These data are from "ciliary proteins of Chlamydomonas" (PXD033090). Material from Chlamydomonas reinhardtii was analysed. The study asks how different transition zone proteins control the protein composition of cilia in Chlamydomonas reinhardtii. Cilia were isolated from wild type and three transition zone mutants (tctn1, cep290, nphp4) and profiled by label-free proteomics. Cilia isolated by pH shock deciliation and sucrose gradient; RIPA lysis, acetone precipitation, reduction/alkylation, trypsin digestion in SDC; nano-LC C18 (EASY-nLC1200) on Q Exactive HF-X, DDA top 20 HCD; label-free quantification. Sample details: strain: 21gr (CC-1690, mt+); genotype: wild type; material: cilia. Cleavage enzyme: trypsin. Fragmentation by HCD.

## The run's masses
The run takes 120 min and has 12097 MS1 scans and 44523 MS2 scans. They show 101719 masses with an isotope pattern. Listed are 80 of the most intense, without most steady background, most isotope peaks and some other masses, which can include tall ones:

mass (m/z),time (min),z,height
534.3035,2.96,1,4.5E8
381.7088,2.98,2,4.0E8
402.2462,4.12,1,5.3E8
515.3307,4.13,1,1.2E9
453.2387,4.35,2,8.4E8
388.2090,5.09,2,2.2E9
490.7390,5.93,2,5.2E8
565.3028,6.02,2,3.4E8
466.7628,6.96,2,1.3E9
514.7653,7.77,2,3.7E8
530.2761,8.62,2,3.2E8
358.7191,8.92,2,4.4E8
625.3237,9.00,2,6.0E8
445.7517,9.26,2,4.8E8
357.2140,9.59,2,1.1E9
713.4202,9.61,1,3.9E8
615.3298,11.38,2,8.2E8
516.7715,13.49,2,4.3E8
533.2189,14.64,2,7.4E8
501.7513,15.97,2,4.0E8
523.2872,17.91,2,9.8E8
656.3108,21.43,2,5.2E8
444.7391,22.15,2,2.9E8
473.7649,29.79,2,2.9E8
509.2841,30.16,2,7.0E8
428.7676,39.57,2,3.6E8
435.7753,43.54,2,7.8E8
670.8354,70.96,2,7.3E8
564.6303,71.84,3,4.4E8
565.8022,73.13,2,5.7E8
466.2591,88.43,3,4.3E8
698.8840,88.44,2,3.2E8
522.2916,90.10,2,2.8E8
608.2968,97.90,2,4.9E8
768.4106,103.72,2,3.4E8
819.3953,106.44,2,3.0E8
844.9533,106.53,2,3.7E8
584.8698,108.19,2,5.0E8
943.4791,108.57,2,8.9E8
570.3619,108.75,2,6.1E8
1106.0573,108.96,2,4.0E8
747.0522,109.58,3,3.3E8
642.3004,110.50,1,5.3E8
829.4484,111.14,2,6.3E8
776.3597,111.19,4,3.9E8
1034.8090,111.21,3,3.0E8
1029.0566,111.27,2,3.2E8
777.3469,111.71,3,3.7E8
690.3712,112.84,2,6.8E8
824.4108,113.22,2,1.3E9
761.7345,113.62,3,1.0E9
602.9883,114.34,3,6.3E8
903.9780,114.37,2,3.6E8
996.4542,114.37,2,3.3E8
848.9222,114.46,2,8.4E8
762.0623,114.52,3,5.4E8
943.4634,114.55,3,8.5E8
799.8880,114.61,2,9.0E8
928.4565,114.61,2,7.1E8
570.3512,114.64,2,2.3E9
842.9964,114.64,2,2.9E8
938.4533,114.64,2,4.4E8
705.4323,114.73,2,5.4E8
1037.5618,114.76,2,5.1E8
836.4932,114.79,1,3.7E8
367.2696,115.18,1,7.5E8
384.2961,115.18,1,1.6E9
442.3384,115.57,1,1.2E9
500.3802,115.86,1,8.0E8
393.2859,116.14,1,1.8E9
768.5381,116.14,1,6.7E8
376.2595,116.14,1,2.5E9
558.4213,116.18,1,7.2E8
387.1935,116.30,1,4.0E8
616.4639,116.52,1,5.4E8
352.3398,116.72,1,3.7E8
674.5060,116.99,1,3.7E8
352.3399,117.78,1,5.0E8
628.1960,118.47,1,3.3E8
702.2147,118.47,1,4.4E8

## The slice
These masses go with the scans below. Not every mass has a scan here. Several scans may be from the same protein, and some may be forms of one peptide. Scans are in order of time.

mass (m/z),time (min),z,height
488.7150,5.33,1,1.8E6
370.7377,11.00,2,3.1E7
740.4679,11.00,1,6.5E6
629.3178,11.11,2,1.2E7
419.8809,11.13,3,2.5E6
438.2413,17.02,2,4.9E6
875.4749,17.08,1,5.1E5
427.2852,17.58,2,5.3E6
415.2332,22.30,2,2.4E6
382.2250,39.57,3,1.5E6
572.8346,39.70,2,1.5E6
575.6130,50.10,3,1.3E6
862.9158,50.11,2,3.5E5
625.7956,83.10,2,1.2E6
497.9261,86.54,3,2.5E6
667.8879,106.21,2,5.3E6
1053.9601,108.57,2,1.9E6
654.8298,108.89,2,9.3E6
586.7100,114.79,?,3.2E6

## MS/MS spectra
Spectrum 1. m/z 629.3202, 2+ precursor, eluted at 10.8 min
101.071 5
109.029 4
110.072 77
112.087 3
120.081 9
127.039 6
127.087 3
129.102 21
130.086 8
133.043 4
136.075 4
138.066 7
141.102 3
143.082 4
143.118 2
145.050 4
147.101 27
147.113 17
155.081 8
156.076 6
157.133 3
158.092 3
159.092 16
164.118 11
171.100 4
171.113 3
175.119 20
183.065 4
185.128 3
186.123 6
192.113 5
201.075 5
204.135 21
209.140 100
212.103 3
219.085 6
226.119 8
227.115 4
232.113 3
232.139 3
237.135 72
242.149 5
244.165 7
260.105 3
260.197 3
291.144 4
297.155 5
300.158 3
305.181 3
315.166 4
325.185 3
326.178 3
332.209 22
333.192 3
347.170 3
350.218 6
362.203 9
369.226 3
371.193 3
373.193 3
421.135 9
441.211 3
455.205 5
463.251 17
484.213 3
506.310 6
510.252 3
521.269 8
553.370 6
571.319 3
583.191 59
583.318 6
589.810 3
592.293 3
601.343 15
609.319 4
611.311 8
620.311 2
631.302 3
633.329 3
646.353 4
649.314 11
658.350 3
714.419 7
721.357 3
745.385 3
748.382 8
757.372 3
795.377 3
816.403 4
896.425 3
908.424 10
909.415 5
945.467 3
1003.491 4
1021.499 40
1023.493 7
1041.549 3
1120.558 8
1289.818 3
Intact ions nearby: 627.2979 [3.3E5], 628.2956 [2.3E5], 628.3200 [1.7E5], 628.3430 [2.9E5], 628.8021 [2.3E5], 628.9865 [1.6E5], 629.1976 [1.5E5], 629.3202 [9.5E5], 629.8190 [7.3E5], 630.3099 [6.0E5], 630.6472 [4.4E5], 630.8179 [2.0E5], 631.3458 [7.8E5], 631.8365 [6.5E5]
Peptide call: HVLC[+57.0215]VGETGTGK (confident)
Source protein: Uncharacterized protein (CHLRE_09g392282v5, A0A2K3DE97)
Interpreted peaks: {"110.072": "Imm-H", "129.102": "y1-H2O", "130.086": "y1-NH3", "133.043": "Imm-C(cam)", "147.113": "y1", "186.123": "y2-H2O", "204.135": "y2", "209.140": "a2", "232.113": "int(C[+57.0215]V-CO)", "237.135": "b2", "260.105": "int(C[+57.0215]V)", "305.181": "y3", "332.209": "b3-H2O", "350.218": "b3", "362.203": "y4", "373.193": "int(VLC[+57.0215])", "463.251": "y5", "510.252": "b4", "592.293": "y6", "609.319": "b5", "620.311": "precursor-H2O^2", "631.302": "y7-H2O", "649.314": "y7", "748.382": "y8", "795.377": "b7", "896.425": "b8", "908.424": "y9", "1003.491": "y10-H2O", "1021.499": "y10", "1120.558": "y11"}

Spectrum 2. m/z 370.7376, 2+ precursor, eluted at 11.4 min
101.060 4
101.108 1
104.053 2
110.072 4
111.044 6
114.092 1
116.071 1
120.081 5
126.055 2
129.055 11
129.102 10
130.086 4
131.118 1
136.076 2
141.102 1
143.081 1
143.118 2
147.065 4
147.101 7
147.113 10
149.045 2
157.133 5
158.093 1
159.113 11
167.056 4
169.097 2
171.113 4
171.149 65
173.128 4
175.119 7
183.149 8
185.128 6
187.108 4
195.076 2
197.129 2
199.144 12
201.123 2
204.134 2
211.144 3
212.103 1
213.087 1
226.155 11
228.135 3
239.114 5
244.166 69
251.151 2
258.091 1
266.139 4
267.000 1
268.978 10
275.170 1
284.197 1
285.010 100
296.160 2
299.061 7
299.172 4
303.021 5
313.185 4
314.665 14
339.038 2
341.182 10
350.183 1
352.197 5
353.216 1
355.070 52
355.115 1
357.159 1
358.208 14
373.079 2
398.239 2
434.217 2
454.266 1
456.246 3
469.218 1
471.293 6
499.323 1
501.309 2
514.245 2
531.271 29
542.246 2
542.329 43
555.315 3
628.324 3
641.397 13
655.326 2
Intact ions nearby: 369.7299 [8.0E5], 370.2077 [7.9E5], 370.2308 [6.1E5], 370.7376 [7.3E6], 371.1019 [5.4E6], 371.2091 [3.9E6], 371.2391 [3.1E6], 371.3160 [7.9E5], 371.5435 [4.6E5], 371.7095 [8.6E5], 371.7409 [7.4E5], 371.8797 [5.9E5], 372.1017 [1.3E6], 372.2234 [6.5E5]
Peptide call: VVALNPK (confident)
Source protein: Uncharacterized protein (CHLRE_09g392282v5, A0A2K3DE97)
Interpreted peaks: {"101.108": "Imm-K", "129.102": "y1-H2O", "130.086": "y1-NH3", "147.113": "y1", "171.149": "a2", "199.144": "b2", "226.155": "y2-H2O", "244.166": "y2", "284.197": "int(VAL)", "299.172": "int(ALN)", "341.182": "y3-NH3", "358.208": "y3", "398.239": "int(VALN)", "454.266": "y4-NH3", "471.293": "y4", "542.329": "y5", "641.397": "y6"}

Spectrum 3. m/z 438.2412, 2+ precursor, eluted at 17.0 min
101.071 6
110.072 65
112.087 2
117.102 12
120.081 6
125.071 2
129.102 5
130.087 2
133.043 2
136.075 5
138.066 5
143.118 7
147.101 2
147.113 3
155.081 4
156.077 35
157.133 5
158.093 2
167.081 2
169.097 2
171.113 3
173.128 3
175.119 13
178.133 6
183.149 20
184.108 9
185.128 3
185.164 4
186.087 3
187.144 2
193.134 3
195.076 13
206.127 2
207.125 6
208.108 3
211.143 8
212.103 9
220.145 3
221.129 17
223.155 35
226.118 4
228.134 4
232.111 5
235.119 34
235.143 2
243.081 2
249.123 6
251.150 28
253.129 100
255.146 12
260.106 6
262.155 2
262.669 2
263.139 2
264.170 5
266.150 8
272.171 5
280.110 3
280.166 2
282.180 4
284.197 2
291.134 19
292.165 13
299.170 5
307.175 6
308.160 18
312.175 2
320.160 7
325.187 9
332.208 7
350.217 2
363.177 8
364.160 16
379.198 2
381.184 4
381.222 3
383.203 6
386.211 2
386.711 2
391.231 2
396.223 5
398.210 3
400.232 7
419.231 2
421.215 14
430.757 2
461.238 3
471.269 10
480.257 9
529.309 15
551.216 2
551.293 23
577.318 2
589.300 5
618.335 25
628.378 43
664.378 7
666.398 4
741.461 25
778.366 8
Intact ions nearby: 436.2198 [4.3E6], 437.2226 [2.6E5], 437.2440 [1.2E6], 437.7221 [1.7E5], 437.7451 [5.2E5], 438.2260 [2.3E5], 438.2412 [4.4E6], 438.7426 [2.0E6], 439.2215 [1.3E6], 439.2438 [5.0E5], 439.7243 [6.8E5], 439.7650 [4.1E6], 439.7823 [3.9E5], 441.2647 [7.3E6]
Peptide call: NPLAVQPH (confident)
Source protein: Uncharacterized protein (CHLRE_09g392282v5, A0A2K3DE97)
Interpreted peaks: {"101.071": "Imm-Q", "110.072": "Imm-H", "138.066": "y1-H2O", "156.077": "y1", "184.108": "a2", "195.076": "b2-NH3", "212.103": "b2", "235.119": "y2-H2O", "253.129": "y2", "282.180": "int(PLA)", "284.197": "int(LAV)", "299.170": "int(AVQ)", "307.175": "b3-H2O", "308.160": "b3-NH3", "325.187": "b3", "363.177": "y3-H2O", "364.160": "y3-NH3", "379.198": "b4-NH3", "381.184": "y3", "381.222": "y7^2", "396.223": "b4", "480.257": "y4", "551.293": "y5", "664.378": "y6"}

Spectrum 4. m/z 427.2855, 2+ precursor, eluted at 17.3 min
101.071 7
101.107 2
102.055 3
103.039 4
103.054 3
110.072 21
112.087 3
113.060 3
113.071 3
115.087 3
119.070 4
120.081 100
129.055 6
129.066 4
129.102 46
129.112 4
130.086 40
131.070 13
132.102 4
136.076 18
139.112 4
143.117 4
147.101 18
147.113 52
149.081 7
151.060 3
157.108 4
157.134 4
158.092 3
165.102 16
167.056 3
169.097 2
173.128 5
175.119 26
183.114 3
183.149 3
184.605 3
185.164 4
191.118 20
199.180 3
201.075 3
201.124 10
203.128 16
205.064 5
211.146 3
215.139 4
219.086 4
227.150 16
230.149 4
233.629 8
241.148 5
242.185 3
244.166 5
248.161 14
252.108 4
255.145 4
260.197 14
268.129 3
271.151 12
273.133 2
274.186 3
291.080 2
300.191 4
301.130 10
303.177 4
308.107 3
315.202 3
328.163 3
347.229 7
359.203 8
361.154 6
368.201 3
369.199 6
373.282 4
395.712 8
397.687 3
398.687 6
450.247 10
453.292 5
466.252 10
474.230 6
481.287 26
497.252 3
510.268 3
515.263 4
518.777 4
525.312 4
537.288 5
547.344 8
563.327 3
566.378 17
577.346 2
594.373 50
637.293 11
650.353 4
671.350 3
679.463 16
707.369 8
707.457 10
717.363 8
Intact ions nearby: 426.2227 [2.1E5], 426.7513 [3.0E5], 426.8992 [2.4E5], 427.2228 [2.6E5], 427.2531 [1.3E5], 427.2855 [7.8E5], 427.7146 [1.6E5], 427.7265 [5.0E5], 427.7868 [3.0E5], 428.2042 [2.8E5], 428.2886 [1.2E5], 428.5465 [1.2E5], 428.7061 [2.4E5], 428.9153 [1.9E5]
Peptide call: RNPLLLK (confident)
Source protein: Uncharacterized protein (CHLRE_09g392282v5, A0A2K3DE97)
Interpreted peaks: {"101.107": "Imm-K", "112.087": "Imm-R-NH3", "129.102": "y1-H2O", "129.112": "a1", "130.086": "y1-NH3", "147.113": "y1", "241.148": "b4^2", "242.185": "y2-H2O", "260.197": "y2", "271.151": "b2", "368.201": "b3", "373.282": "y3", "453.292": "a4", "481.287": "b4", "566.378": "a5", "577.346": "b5-NH3", "594.373": "b5", "679.463": "a6", "707.457": "b6"}

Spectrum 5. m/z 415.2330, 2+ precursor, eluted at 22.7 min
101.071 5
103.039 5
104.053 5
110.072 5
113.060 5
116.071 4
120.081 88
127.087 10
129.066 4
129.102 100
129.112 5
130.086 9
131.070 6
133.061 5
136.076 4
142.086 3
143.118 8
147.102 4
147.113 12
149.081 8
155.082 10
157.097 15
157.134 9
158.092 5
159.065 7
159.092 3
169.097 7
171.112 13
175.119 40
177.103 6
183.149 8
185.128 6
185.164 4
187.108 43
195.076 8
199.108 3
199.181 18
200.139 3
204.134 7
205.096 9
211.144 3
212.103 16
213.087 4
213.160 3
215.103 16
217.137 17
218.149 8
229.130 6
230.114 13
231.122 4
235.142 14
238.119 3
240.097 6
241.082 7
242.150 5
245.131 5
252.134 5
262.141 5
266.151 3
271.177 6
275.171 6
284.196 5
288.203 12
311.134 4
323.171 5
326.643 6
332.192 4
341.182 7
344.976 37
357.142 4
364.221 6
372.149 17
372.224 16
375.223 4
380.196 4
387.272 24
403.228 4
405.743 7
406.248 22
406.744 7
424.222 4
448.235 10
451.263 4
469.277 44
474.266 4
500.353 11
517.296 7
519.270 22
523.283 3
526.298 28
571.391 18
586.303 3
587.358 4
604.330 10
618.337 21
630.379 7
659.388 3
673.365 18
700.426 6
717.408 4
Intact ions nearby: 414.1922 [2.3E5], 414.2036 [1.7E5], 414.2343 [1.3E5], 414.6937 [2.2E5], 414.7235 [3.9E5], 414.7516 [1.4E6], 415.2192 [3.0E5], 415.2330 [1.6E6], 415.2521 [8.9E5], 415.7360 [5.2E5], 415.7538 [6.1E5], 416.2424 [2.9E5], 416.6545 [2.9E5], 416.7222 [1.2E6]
Peptide call: GVFGPPAGK (confident)
Source protein: Uncharacterized protein (CHLRE_09g392282v5, A0A2K3DE97)
Interpreted peaks: {"120.081": "Imm-F", "129.102": "a2", "130.086": "y1-NH3", "147.113": "y1", "157.097": "b2", "187.108": "y2-NH3", "204.134": "y2", "235.142": "y5^2", "252.134": "int(GPP)", "266.151": "int(PPA)", "275.171": "y3", "323.171": "int(GPPA)", "372.224": "y4", "469.277": "y5", "526.298": "y6", "673.365": "y7"}

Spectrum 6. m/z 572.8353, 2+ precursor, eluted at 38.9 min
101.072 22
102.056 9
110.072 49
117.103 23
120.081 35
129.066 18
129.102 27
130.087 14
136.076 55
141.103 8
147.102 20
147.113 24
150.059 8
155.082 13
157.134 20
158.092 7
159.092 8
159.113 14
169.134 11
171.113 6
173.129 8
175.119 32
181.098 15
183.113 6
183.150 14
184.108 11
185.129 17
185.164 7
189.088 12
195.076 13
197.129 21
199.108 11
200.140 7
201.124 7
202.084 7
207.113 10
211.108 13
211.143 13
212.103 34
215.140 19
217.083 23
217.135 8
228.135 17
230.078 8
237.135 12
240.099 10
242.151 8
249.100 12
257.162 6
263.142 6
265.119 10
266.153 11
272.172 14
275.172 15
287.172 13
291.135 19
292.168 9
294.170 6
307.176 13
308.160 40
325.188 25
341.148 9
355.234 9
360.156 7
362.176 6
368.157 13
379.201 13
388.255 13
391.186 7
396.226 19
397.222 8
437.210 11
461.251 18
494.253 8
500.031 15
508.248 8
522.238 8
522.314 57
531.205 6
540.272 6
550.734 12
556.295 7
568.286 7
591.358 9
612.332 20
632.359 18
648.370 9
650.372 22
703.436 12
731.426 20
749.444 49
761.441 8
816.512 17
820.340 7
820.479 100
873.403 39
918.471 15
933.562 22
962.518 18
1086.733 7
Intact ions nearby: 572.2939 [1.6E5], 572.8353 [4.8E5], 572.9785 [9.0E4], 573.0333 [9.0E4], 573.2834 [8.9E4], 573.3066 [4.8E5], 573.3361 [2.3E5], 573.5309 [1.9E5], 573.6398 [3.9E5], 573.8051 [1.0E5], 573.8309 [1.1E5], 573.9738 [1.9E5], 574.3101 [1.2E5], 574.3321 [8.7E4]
Relative to scan 3, this peptide measures about 269.19 Da heavier. Shared peaks include scan 3's b2, b3 and b4. Moved by the same mass: that scan's y2 to 522.314 (y4 here), y3 to 650.372 (y5 here), y4 to 749.444 (y6 here), y5 to 820.479 (y7 here), y6 to 933.562 (y8 here).
Peptide call: NPLAVQPHLR (confident)
Source protein: Uncharacterized protein (CHLRE_09g392282v5, A0A2K3DE97)
Interpreted peaks: {"101.072": "Imm-Q", "110.072": "Imm-H", "158.092": "y1-NH3", "175.119": "y1", "184.108": "a2", "195.076": "b2-NH3", "212.103": "b2", "307.176": "b3-H2O", "308.160": "b3-NH3", "325.188": "b3", "379.201": "b4-NH3", "396.226": "b4", "522.314": "y4", "650.372": "y5", "749.444": "y6", "820.479": "y7", "933.562": "y8"}

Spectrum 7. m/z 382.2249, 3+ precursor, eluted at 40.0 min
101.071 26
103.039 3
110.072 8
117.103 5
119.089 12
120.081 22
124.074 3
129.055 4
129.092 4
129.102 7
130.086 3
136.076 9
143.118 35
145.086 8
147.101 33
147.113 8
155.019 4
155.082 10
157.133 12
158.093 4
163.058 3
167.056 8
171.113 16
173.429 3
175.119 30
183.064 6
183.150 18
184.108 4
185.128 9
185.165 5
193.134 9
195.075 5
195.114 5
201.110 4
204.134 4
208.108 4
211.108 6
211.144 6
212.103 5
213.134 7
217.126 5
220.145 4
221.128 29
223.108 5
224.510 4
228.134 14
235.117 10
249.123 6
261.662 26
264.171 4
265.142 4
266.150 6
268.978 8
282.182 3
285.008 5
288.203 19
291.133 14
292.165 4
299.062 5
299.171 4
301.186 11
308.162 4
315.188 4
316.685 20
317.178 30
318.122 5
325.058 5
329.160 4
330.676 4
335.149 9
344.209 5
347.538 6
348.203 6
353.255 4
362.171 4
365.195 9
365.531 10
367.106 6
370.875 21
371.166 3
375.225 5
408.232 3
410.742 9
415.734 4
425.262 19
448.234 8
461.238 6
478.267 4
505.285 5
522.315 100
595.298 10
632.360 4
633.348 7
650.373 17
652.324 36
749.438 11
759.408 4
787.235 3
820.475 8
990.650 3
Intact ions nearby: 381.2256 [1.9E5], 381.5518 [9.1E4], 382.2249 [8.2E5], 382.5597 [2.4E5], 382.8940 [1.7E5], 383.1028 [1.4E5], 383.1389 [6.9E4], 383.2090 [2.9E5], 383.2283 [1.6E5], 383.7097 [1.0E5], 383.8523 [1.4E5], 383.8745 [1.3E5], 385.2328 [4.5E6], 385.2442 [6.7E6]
Same neutral mass as scan 6, in a different charge state. Shared peaks include scan 6's b2, y1, y4, y5, y6 and y7.
Peptide call: NPLAVQPHLR (confident)
Source protein: Uncharacterized protein (CHLRE_09g392282v5, A0A2K3DE97)
Interpreted peaks: {"101.071": "Imm-Q", "110.072": "Imm-H", "158.093": "y1-NH3", "175.119": "y1", "184.108": "a2", "195.075": "b2-NH3", "212.103": "b2", "213.134": "y3^2", "261.662": "y4^2", "282.182": "int(PLA)", "288.203": "y2", "299.171": "int(AVQ)", "308.162": "b3-NH3", "317.178": "y5-NH3^2", "344.209": "y9^3", "348.203": "int(PHL)", "375.225": "y6^2", "408.232": "y3-NH3", "410.742": "y7^2", "425.262": "y3", "478.267": "b5-NH3", "505.285": "y4-NH3", "522.315": "y4", "633.348": "y5-NH3", "650.373": "y5", "749.438": "y6", "820.475": "y7"}

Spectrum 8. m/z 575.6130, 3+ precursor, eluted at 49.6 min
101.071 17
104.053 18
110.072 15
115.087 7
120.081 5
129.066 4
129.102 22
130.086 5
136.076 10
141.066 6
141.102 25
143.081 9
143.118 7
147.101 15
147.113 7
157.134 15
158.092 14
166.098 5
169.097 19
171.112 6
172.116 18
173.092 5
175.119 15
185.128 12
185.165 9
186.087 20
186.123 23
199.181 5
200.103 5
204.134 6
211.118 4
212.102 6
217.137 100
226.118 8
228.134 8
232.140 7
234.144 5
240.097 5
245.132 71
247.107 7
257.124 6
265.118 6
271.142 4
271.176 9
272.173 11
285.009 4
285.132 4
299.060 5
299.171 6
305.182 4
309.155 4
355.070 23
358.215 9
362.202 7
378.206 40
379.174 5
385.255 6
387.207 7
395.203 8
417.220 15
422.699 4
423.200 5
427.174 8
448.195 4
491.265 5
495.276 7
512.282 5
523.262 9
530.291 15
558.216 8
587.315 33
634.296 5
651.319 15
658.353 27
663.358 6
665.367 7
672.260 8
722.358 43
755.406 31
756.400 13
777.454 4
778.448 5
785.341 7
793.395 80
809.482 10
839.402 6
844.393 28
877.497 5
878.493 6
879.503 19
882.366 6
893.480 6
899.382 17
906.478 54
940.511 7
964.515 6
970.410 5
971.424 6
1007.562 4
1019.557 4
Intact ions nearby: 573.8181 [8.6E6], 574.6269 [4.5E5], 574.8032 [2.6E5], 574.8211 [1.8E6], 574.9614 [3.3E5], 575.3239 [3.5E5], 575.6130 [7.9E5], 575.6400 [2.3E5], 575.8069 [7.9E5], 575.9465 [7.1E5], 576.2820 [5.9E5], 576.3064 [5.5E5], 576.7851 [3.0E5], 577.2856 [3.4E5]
Peptide call: SAMHMNLGGAPAGPAGTGK (confident)
Source protein: Uncharacterized protein (CHLRE_09g392282v5, A0A2K3DE97)
Interpreted peaks: {"104.053": "Imm-M", "110.072": "Imm-H", "129.102": "y1-H2O", "130.086": "y1-NH3", "141.066": "b2-H2O", "147.113": "y1", "173.092": "y4-NH3^2", "186.087": "int(GGA)", "186.123": "y2-H2O", "204.134": "y2", "226.118": "int(GAP)", "228.134": "int(LGG)", "299.171": "int(LGGA)", "305.182": "y3", "362.202": "y4", "378.206": "y9^2", "427.174": "b4", "512.282": "y6-H2O", "530.291": "y6", "558.216": "b5", "587.315": "y7", "658.353": "y8", "672.260": "b6", "755.406": "y9", "785.341": "b7", "882.366": "b9-NH3", "899.382": "b9", "970.410": "b10"}

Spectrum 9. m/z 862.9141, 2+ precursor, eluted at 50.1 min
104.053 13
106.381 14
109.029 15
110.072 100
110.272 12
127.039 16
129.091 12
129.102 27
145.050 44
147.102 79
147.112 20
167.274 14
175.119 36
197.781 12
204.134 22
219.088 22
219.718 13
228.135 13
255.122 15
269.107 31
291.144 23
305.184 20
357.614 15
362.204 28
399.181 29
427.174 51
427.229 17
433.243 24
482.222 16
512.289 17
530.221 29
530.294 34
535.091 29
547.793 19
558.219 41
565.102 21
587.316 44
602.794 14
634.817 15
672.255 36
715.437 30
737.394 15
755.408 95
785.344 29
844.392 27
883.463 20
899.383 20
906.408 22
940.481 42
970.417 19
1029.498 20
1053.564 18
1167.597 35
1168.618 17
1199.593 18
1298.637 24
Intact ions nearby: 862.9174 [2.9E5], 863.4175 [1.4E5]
Same neutral mass as scan 8, at another charge and at about the same time. The peaks in common include that scan's b10, y1, y2, y3, y4, y6, y7 and y9.
Peptide call: SAMHMNLGGAPAGPAGTGK (confident)
Source protein: Uncharacterized protein (CHLRE_09g392282v5, A0A2K3DE97)
Interpreted peaks: {"104.053": "Imm-M", "110.072": "Imm-H", "129.102": "y1-H2O", "147.112": "y1", "204.134": "y2", "228.135": "int(NL)", "269.107": "int(MH)", "305.184": "y3", "362.204": "y4", "399.181": "a4", "427.174": "b4", "433.243": "y5", "512.289": "y6-H2O", "530.221": "a5", "530.294": "y6", "558.219": "b5", "587.316": "y7", "672.255": "b6", "737.394": "y9-H2O", "755.408": "y9", "785.344": "b7", "883.463": "y11", "899.383": "b9", "940.481": "y12", "970.417": "b10", "1053.564": "y13", "1167.597": "y14", "1298.637": "y15"}

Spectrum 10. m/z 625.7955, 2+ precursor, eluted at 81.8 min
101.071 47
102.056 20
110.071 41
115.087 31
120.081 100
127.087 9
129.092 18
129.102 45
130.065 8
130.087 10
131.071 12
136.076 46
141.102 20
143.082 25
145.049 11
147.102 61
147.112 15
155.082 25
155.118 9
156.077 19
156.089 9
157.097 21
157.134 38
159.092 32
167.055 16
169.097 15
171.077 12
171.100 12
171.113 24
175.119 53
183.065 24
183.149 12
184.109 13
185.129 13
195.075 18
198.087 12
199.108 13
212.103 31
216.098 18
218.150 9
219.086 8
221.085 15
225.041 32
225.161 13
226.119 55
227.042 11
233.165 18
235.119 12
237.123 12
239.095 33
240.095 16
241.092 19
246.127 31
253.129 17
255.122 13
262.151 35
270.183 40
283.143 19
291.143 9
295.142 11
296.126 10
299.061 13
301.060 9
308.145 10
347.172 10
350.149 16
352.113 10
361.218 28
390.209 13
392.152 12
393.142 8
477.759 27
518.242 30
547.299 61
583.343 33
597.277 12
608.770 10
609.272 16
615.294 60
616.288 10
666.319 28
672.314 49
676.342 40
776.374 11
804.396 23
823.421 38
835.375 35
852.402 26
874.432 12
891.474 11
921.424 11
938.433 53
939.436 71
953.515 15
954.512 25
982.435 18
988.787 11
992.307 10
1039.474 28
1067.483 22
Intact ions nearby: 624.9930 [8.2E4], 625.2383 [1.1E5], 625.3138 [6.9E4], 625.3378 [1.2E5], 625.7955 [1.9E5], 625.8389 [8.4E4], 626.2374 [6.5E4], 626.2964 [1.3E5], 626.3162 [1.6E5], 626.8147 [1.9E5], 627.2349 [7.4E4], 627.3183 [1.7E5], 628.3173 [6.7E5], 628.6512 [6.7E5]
Peptide call: NPTDFEWVSR (confident)
Source protein: Uncharacterized protein (CHLRE_09g392282v5, A0A2K3DE97)
Interpreted peaks: {"102.056": "Imm-E", "120.081": "Imm-F", "159.092": "Imm-W", "175.119": "y1", "184.109": "a2", "195.075": "b2-NH3", "212.103": "b2", "262.151": "y2", "295.142": "b3-H2O", "296.126": "b3-NH3", "361.218": "y3", "547.299": "y4", "676.342": "y5", "938.433": "y7"}

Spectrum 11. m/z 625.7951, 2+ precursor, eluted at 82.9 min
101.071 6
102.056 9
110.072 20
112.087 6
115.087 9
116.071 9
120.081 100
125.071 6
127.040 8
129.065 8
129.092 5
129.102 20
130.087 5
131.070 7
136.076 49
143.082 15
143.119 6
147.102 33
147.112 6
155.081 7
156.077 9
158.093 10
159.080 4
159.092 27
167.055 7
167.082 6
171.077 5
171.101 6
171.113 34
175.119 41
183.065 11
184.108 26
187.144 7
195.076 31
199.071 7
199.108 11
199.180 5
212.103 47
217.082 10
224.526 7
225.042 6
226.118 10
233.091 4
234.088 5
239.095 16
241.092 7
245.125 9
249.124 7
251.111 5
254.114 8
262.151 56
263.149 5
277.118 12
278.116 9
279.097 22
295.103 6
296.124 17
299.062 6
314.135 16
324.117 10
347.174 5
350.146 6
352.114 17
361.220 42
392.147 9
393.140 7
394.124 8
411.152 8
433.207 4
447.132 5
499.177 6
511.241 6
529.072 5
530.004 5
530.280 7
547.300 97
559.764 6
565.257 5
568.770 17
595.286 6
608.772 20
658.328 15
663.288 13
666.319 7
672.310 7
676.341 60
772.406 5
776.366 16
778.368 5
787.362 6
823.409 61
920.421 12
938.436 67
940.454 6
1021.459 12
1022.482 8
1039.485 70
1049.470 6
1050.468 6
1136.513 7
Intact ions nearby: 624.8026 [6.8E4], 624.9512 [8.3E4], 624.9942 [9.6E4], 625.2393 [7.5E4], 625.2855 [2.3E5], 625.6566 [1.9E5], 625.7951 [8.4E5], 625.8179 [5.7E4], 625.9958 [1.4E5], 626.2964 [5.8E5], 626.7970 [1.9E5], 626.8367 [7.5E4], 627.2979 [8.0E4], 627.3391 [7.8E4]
Same precursor as scan 10. Recurring here: scan 10's b2, y1, y2, y3, y4, y5 and y7.
Peptide call: NPTDFEWVSR (confident)
Source protein: Uncharacterized protein (CHLRE_09g392282v5, A0A2K3DE97)
Interpreted peaks: {"102.056": "Imm-E", "112.087": "Imm-R-NH3", "120.081": "Imm-F", "158.093": "y1-NH3", "159.092": "Imm-W", "171.113": "int(PT-CO)", "175.119": "y1", "184.108": "a2", "195.076": "b2-NH3", "199.071": "int(TD-H2O)", "199.108": "int(PT)", "212.103": "b2", "217.082": "int(TD)", "245.125": "y2-NH3", "249.124": "int(FE-CO)", "262.151": "y2", "277.118": "int(FE)", "296.124": "b3-NH3", "314.135": "int(PTD)", "361.220": "y3", "392.147": "int(DFE)", "411.152": "b4-NH3", "511.241": "y8-H2O^2", "547.300": "y4", "559.764": "y9-H2O^2", "568.770": "y9^2", "658.328": "y5-H2O", "676.341": "y5", "823.409": "y6", "920.421": "y7-H2O", "938.436": "y7", "1039.485": "y8"}

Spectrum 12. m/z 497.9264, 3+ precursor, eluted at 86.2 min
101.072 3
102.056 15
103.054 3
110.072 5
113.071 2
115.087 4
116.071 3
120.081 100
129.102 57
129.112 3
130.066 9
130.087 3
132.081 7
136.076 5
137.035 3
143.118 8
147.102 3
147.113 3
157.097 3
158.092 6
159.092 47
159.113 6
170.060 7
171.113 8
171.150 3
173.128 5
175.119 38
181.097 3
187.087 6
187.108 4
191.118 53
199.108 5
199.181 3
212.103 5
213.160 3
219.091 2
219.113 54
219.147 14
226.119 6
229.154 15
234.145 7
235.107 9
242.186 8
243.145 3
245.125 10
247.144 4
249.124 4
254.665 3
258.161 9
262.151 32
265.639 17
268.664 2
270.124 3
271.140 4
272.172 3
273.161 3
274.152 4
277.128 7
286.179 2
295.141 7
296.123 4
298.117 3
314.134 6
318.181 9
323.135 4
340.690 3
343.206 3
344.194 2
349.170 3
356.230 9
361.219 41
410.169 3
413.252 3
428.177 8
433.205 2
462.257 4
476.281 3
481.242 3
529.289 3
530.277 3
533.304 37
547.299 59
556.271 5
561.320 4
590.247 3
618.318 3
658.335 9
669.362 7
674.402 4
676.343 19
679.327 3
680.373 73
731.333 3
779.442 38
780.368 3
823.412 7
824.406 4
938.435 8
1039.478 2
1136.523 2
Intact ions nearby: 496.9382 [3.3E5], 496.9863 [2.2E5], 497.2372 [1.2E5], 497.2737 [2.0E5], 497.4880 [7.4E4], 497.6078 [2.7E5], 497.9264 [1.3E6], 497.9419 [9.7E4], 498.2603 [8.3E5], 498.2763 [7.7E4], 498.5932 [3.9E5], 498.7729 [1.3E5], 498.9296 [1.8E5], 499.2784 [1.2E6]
Against scan 10, the neutral mass is about 241.18 Da heavier. Shared peaks include that scan's y1, y2, y3, y4, y5 and y7.
Peptide call: IKNPTDFEWVSR (confident)
Source protein: Uncharacterized protein (CHLRE_09g392282v5, A0A2K3DE97)
Interpreted peaks: {"102.056": "Imm-E", "120.081": "Imm-F", "129.112": "Imm-R", "158.092": "y1-NH3", "159.092": "Imm-W", "159.113": "int(VS-CO)", "171.113": "int(PT-CO)", "175.119": "y1", "181.097": "int(PT-H2O)", "187.108": "int(VS)", "199.108": "int(PT)", "212.103": "int(NP)", "242.186": "b2", "243.145": "int(KN)", "245.125": "y2-NH3", "262.151": "y2", "265.639": "y4-NH3^2", "268.664": "b5-H2O^2", "274.152": "y4^2", "296.123": "int(PTD-H2O)", "314.134": "int(PTD)", "343.206": "y3-H2O", "344.194": "y3-NH3", "356.230": "b3", "361.219": "y3", "428.177": "int(NPTD)", "529.289": "y4-H2O", "530.277": "y4-NH3", "547.299": "y4", "590.247": "int(PTDFE)", "658.335": "y5-H2O", "669.362": "b6", "676.343": "y5", "823.412": "y6", "938.435": "y7", "1039.478": "y8"}

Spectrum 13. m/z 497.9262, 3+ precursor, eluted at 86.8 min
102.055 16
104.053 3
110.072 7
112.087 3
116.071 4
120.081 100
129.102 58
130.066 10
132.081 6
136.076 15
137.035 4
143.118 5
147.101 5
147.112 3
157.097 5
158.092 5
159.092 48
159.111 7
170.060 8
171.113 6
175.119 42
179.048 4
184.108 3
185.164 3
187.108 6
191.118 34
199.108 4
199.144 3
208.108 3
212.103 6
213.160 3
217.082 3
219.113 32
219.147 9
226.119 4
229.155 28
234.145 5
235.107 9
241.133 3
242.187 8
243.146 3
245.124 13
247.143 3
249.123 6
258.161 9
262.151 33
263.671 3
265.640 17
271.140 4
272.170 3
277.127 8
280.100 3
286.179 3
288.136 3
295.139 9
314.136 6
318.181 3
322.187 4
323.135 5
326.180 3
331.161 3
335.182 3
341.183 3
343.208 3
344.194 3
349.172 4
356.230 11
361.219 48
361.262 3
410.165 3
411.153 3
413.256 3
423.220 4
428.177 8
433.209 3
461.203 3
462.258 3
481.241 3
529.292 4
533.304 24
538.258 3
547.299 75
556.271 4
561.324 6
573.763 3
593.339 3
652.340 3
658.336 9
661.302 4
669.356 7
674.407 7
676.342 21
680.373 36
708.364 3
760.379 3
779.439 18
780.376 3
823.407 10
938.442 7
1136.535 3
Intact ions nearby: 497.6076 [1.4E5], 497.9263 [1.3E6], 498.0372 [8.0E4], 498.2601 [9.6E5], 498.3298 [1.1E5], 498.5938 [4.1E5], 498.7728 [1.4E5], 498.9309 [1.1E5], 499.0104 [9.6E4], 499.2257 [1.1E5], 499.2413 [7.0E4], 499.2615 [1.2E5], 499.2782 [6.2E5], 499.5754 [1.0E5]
Same precursor as scan 12. Shared peaks include scan 12's b6, y1, y2, y3, y4, y5, y6 and y7.
Peptide call: IKNPTDFEWVSR (confident)
Source protein: Uncharacterized protein (CHLRE_09g392282v5, A0A2K3DE97)
Interpreted peaks: {"102.055": "Imm-E", "112.087": "Imm-R-NH3", "120.081": "Imm-F", "158.092": "y1-NH3", "159.092": "Imm-W", "159.111": "int(VS-CO)", "171.113": "int(PT-CO)", "175.119": "y1", "184.108": "int(NP-CO)", "187.108": "int(VS)", "199.108": "int(PT)", "212.103": "int(NP)", "217.082": "int(TD)", "242.187": "b2", "243.146": "int(KN)", "245.124": "y2-NH3", "262.151": "y2", "265.640": "y4-NH3^2", "314.136": "int(PTD)", "326.180": "b6-H2O^2", "335.182": "b6^2", "343.208": "y3-H2O", "344.194": "y3-NH3", "356.230": "b3", "361.219": "y3", "428.177": "int(NPTD)", "461.203": "int(PTDF)", "529.292": "y4-H2O", "547.299": "y4", "658.336": "y5-H2O", "669.356": "b6", "676.342": "y5", "823.407": "y6", "938.442": "y7", "1136.535": "y9"}

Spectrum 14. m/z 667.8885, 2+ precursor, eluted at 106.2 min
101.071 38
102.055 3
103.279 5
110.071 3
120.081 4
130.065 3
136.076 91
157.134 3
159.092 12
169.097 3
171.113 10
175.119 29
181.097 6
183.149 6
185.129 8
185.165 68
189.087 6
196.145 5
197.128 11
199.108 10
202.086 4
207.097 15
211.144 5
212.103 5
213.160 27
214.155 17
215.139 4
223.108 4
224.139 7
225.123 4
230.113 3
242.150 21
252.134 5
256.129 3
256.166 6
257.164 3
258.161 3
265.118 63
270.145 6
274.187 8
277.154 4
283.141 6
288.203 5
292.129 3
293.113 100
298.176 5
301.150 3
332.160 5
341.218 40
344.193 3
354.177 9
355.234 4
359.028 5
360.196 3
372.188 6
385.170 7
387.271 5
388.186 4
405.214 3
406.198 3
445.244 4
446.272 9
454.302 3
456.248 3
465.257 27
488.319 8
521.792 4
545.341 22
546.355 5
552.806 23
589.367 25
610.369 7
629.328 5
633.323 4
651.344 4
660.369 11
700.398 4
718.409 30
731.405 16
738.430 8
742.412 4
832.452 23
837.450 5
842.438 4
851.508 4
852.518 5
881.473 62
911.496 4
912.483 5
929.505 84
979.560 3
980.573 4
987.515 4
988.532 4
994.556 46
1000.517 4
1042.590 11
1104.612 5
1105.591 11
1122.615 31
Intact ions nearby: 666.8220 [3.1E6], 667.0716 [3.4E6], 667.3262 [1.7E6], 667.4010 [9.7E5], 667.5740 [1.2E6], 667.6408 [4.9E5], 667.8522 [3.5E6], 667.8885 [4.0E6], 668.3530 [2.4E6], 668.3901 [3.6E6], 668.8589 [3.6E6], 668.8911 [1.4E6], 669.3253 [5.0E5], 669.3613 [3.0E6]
Peptide call: VIQLYETTIVR (confident)
Source protein: Uncharacterized protein (CHLRE_09g392282v5, A0A2K3DE97)
Interpreted peaks: {"101.071": "Imm-Q", "102.055": "Imm-E", "136.076": "Imm-Y", "175.119": "y1", "185.165": "a2", "213.160": "b2", "257.164": "y2-NH3", "274.187": "y2", "341.218": "b3", "355.234": "int(IQL)", "387.271": "y3", "388.186": "int(LYE-H2O)", "405.214": "int(QLY)", "406.198": "int(LYE)", "454.302": "b4", "488.319": "y4", "552.806": "y9-H2O^2", "589.367": "y5", "700.398": "y6-H2O", "718.409": "y6", "881.473": "y7", "994.556": "y8", "1104.612": "y9-H2O", "1105.591": "y9-NH3", "1122.615": "y9"}

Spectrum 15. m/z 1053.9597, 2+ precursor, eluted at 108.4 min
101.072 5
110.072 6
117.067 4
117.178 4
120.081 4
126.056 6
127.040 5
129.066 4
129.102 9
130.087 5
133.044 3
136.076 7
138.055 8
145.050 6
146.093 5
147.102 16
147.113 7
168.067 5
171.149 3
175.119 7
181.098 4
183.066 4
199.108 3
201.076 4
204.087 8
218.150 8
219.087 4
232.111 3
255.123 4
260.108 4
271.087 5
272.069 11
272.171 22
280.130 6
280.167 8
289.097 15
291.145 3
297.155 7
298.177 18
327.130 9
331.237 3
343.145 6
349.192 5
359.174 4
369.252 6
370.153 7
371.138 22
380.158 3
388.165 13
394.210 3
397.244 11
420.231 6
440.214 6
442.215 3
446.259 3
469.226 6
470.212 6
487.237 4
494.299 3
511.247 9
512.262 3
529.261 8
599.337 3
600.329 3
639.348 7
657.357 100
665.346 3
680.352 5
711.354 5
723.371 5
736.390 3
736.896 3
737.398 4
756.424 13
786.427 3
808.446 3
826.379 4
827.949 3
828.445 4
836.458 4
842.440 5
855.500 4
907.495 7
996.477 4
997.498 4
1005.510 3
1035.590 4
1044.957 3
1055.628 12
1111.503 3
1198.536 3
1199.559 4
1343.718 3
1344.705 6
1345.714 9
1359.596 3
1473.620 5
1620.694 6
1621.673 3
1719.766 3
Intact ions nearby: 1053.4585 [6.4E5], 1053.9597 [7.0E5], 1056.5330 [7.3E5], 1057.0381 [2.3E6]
Peptide call: QC[+57.0215]VVFN[+0.9840]C[+57.0215]SDGLDYQAMAK (leaning); alternatively QC[+57.0215]VVFNC[+57.0215]SDGLDYQAMAK isolated at M+1 (doubtful)
A deamidated peptide is hard to tell from a heavier isotope of the unmodified one.
Source protein: Uncharacterized protein (CHLRE_09g392282v5, A0A2K3DE97)
Interpreted peaks, taking the likeliest candidate: {"101.072": "a1", "120.081": "Imm-F", "129.102": "y1-H2O", "130.087": "y1-NH3", "133.044": "Imm-C(cam)", "136.076": "Imm-Y", "147.113": "y1", "218.150": "y2", "271.087": "b2-H2O", "272.069": "b2-NH3", "289.097": "b2", "349.192": "y3", "359.174": "int(C[+57.0215]VV)", "370.153": "b3-H2O", "371.138": "b3-NH3", "388.165": "b3", "420.231": "y4", "469.226": "b4-H2O", "470.212": "b4-NH3", "487.237": "b4", "711.354": "y6", "826.379": "y7", "996.477": "y9", "1044.957": "precursor-H2O^2", "1111.503": "y10", "1198.536": "y11", "1473.620": "y13", "1620.694": "y14", "1719.766": "y15"}

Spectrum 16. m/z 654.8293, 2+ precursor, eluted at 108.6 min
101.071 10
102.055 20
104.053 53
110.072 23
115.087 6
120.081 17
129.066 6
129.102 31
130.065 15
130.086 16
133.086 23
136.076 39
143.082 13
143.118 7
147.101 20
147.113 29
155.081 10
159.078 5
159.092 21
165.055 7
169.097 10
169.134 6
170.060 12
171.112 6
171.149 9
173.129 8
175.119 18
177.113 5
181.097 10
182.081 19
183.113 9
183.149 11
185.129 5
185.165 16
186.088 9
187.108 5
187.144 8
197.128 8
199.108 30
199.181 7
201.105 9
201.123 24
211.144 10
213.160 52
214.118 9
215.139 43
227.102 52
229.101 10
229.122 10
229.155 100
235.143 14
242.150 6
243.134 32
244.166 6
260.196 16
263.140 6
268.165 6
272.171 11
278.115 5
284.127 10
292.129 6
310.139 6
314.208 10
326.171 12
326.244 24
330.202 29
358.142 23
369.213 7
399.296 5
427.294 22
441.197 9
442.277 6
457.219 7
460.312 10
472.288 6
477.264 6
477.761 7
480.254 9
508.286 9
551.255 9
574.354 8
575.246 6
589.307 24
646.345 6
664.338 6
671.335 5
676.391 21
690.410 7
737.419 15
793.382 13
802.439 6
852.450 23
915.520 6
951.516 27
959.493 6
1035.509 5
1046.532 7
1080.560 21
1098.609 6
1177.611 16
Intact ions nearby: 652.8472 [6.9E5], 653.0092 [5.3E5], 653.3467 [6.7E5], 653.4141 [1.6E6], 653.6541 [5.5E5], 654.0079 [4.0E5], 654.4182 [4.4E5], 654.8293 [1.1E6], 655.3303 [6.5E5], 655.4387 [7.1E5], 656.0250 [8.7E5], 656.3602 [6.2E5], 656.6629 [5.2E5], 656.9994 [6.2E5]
Peptide call: MPEVDYNSLLK (confident)
Source protein: Uncharacterized protein (CHLRE_09g392282v5, A0A2K3DE97)
Interpreted peaks: {"102.055": "Imm-E", "104.053": "Imm-M", "129.102": "y1-H2O", "130.086": "y1-NH3", "136.076": "Imm-Y", "147.113": "y1", "201.105": "a2", "229.101": "b2", "260.196": "y2", "314.208": "int(SLL)", "326.171": "int(PEV)", "358.142": "b3", "369.213": "y6^2", "441.197": "int(PEVD)", "460.312": "y4", "574.354": "y5", "589.307": "y10^2", "737.419": "y6", "852.450": "y7", "951.516": "y8", "1080.560": "y9", "1177.611": "y10"}

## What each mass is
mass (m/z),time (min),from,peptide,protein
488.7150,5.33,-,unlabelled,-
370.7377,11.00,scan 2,VVALNPK,Uncharacterized protein (A0A2K3DE97)
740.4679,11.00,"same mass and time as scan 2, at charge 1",VVALNPK,Uncharacterized protein (A0A2K3DE97)
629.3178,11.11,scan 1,HVLC[+57.0215]VGETGTGK,Uncharacterized protein (A0A2K3DE97)
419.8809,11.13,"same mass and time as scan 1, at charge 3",HVLC[+57.0215]VGETGTGK,Uncharacterized protein (A0A2K3DE97)
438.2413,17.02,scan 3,NPLAVQPH,Uncharacterized protein (A0A2K3DE97)
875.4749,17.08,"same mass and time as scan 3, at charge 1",NPLAVQPH,Uncharacterized protein (A0A2K3DE97)
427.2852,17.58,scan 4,RNPLLLK,Uncharacterized protein (A0A2K3DE97)
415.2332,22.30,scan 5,GVFGPPAGK,Uncharacterized protein (A0A2K3DE97)
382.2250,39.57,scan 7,NPLAVQPHLR,Uncharacterized protein (A0A2K3DE97)
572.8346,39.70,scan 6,NPLAVQPHLR,Uncharacterized protein (A0A2K3DE97)
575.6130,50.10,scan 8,SAMHMNLGGAPAGPAGTGK,Uncharacterized protein (A0A2K3DE97)
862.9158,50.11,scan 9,SAMHMNLGGAPAGPAGTGK,Uncharacterized protein (A0A2K3DE97)
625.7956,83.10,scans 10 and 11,NPTDFEWVSR,Uncharacterized protein (A0A2K3DE97)
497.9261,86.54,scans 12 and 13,IKNPTDFEWVSR,Uncharacterized protein (A0A2K3DE97)
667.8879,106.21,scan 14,VIQLYETTIVR,Uncharacterized protein (A0A2K3DE97)
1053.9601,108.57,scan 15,QC[+57.0215]VVFN[+0.9840]C[+57.0215]SDGLDYQAMAK (uncertain),Uncharacterized protein (A0A2K3DE97)
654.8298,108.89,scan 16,MPEVDYNSLLK,Uncharacterized protein (A0A2K3DE97)
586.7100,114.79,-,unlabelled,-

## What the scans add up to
- Scans 1, 2, 3, 4, 5, 6, 7, 8, 9, 10, 11, 12, 13, 14, 15 and 16: 12 peptides of Uncharacterized protein (CHLRE_09g392282v5, A0A2K3DE97). These scans cover residues 1188-1194, 1250-1259, 1415-1426, 1473-1491, 1505-1522, 1718-1728, 1749-1759, 1799-1805, 2118-2129 and 2175-2183 of its 4165 residues.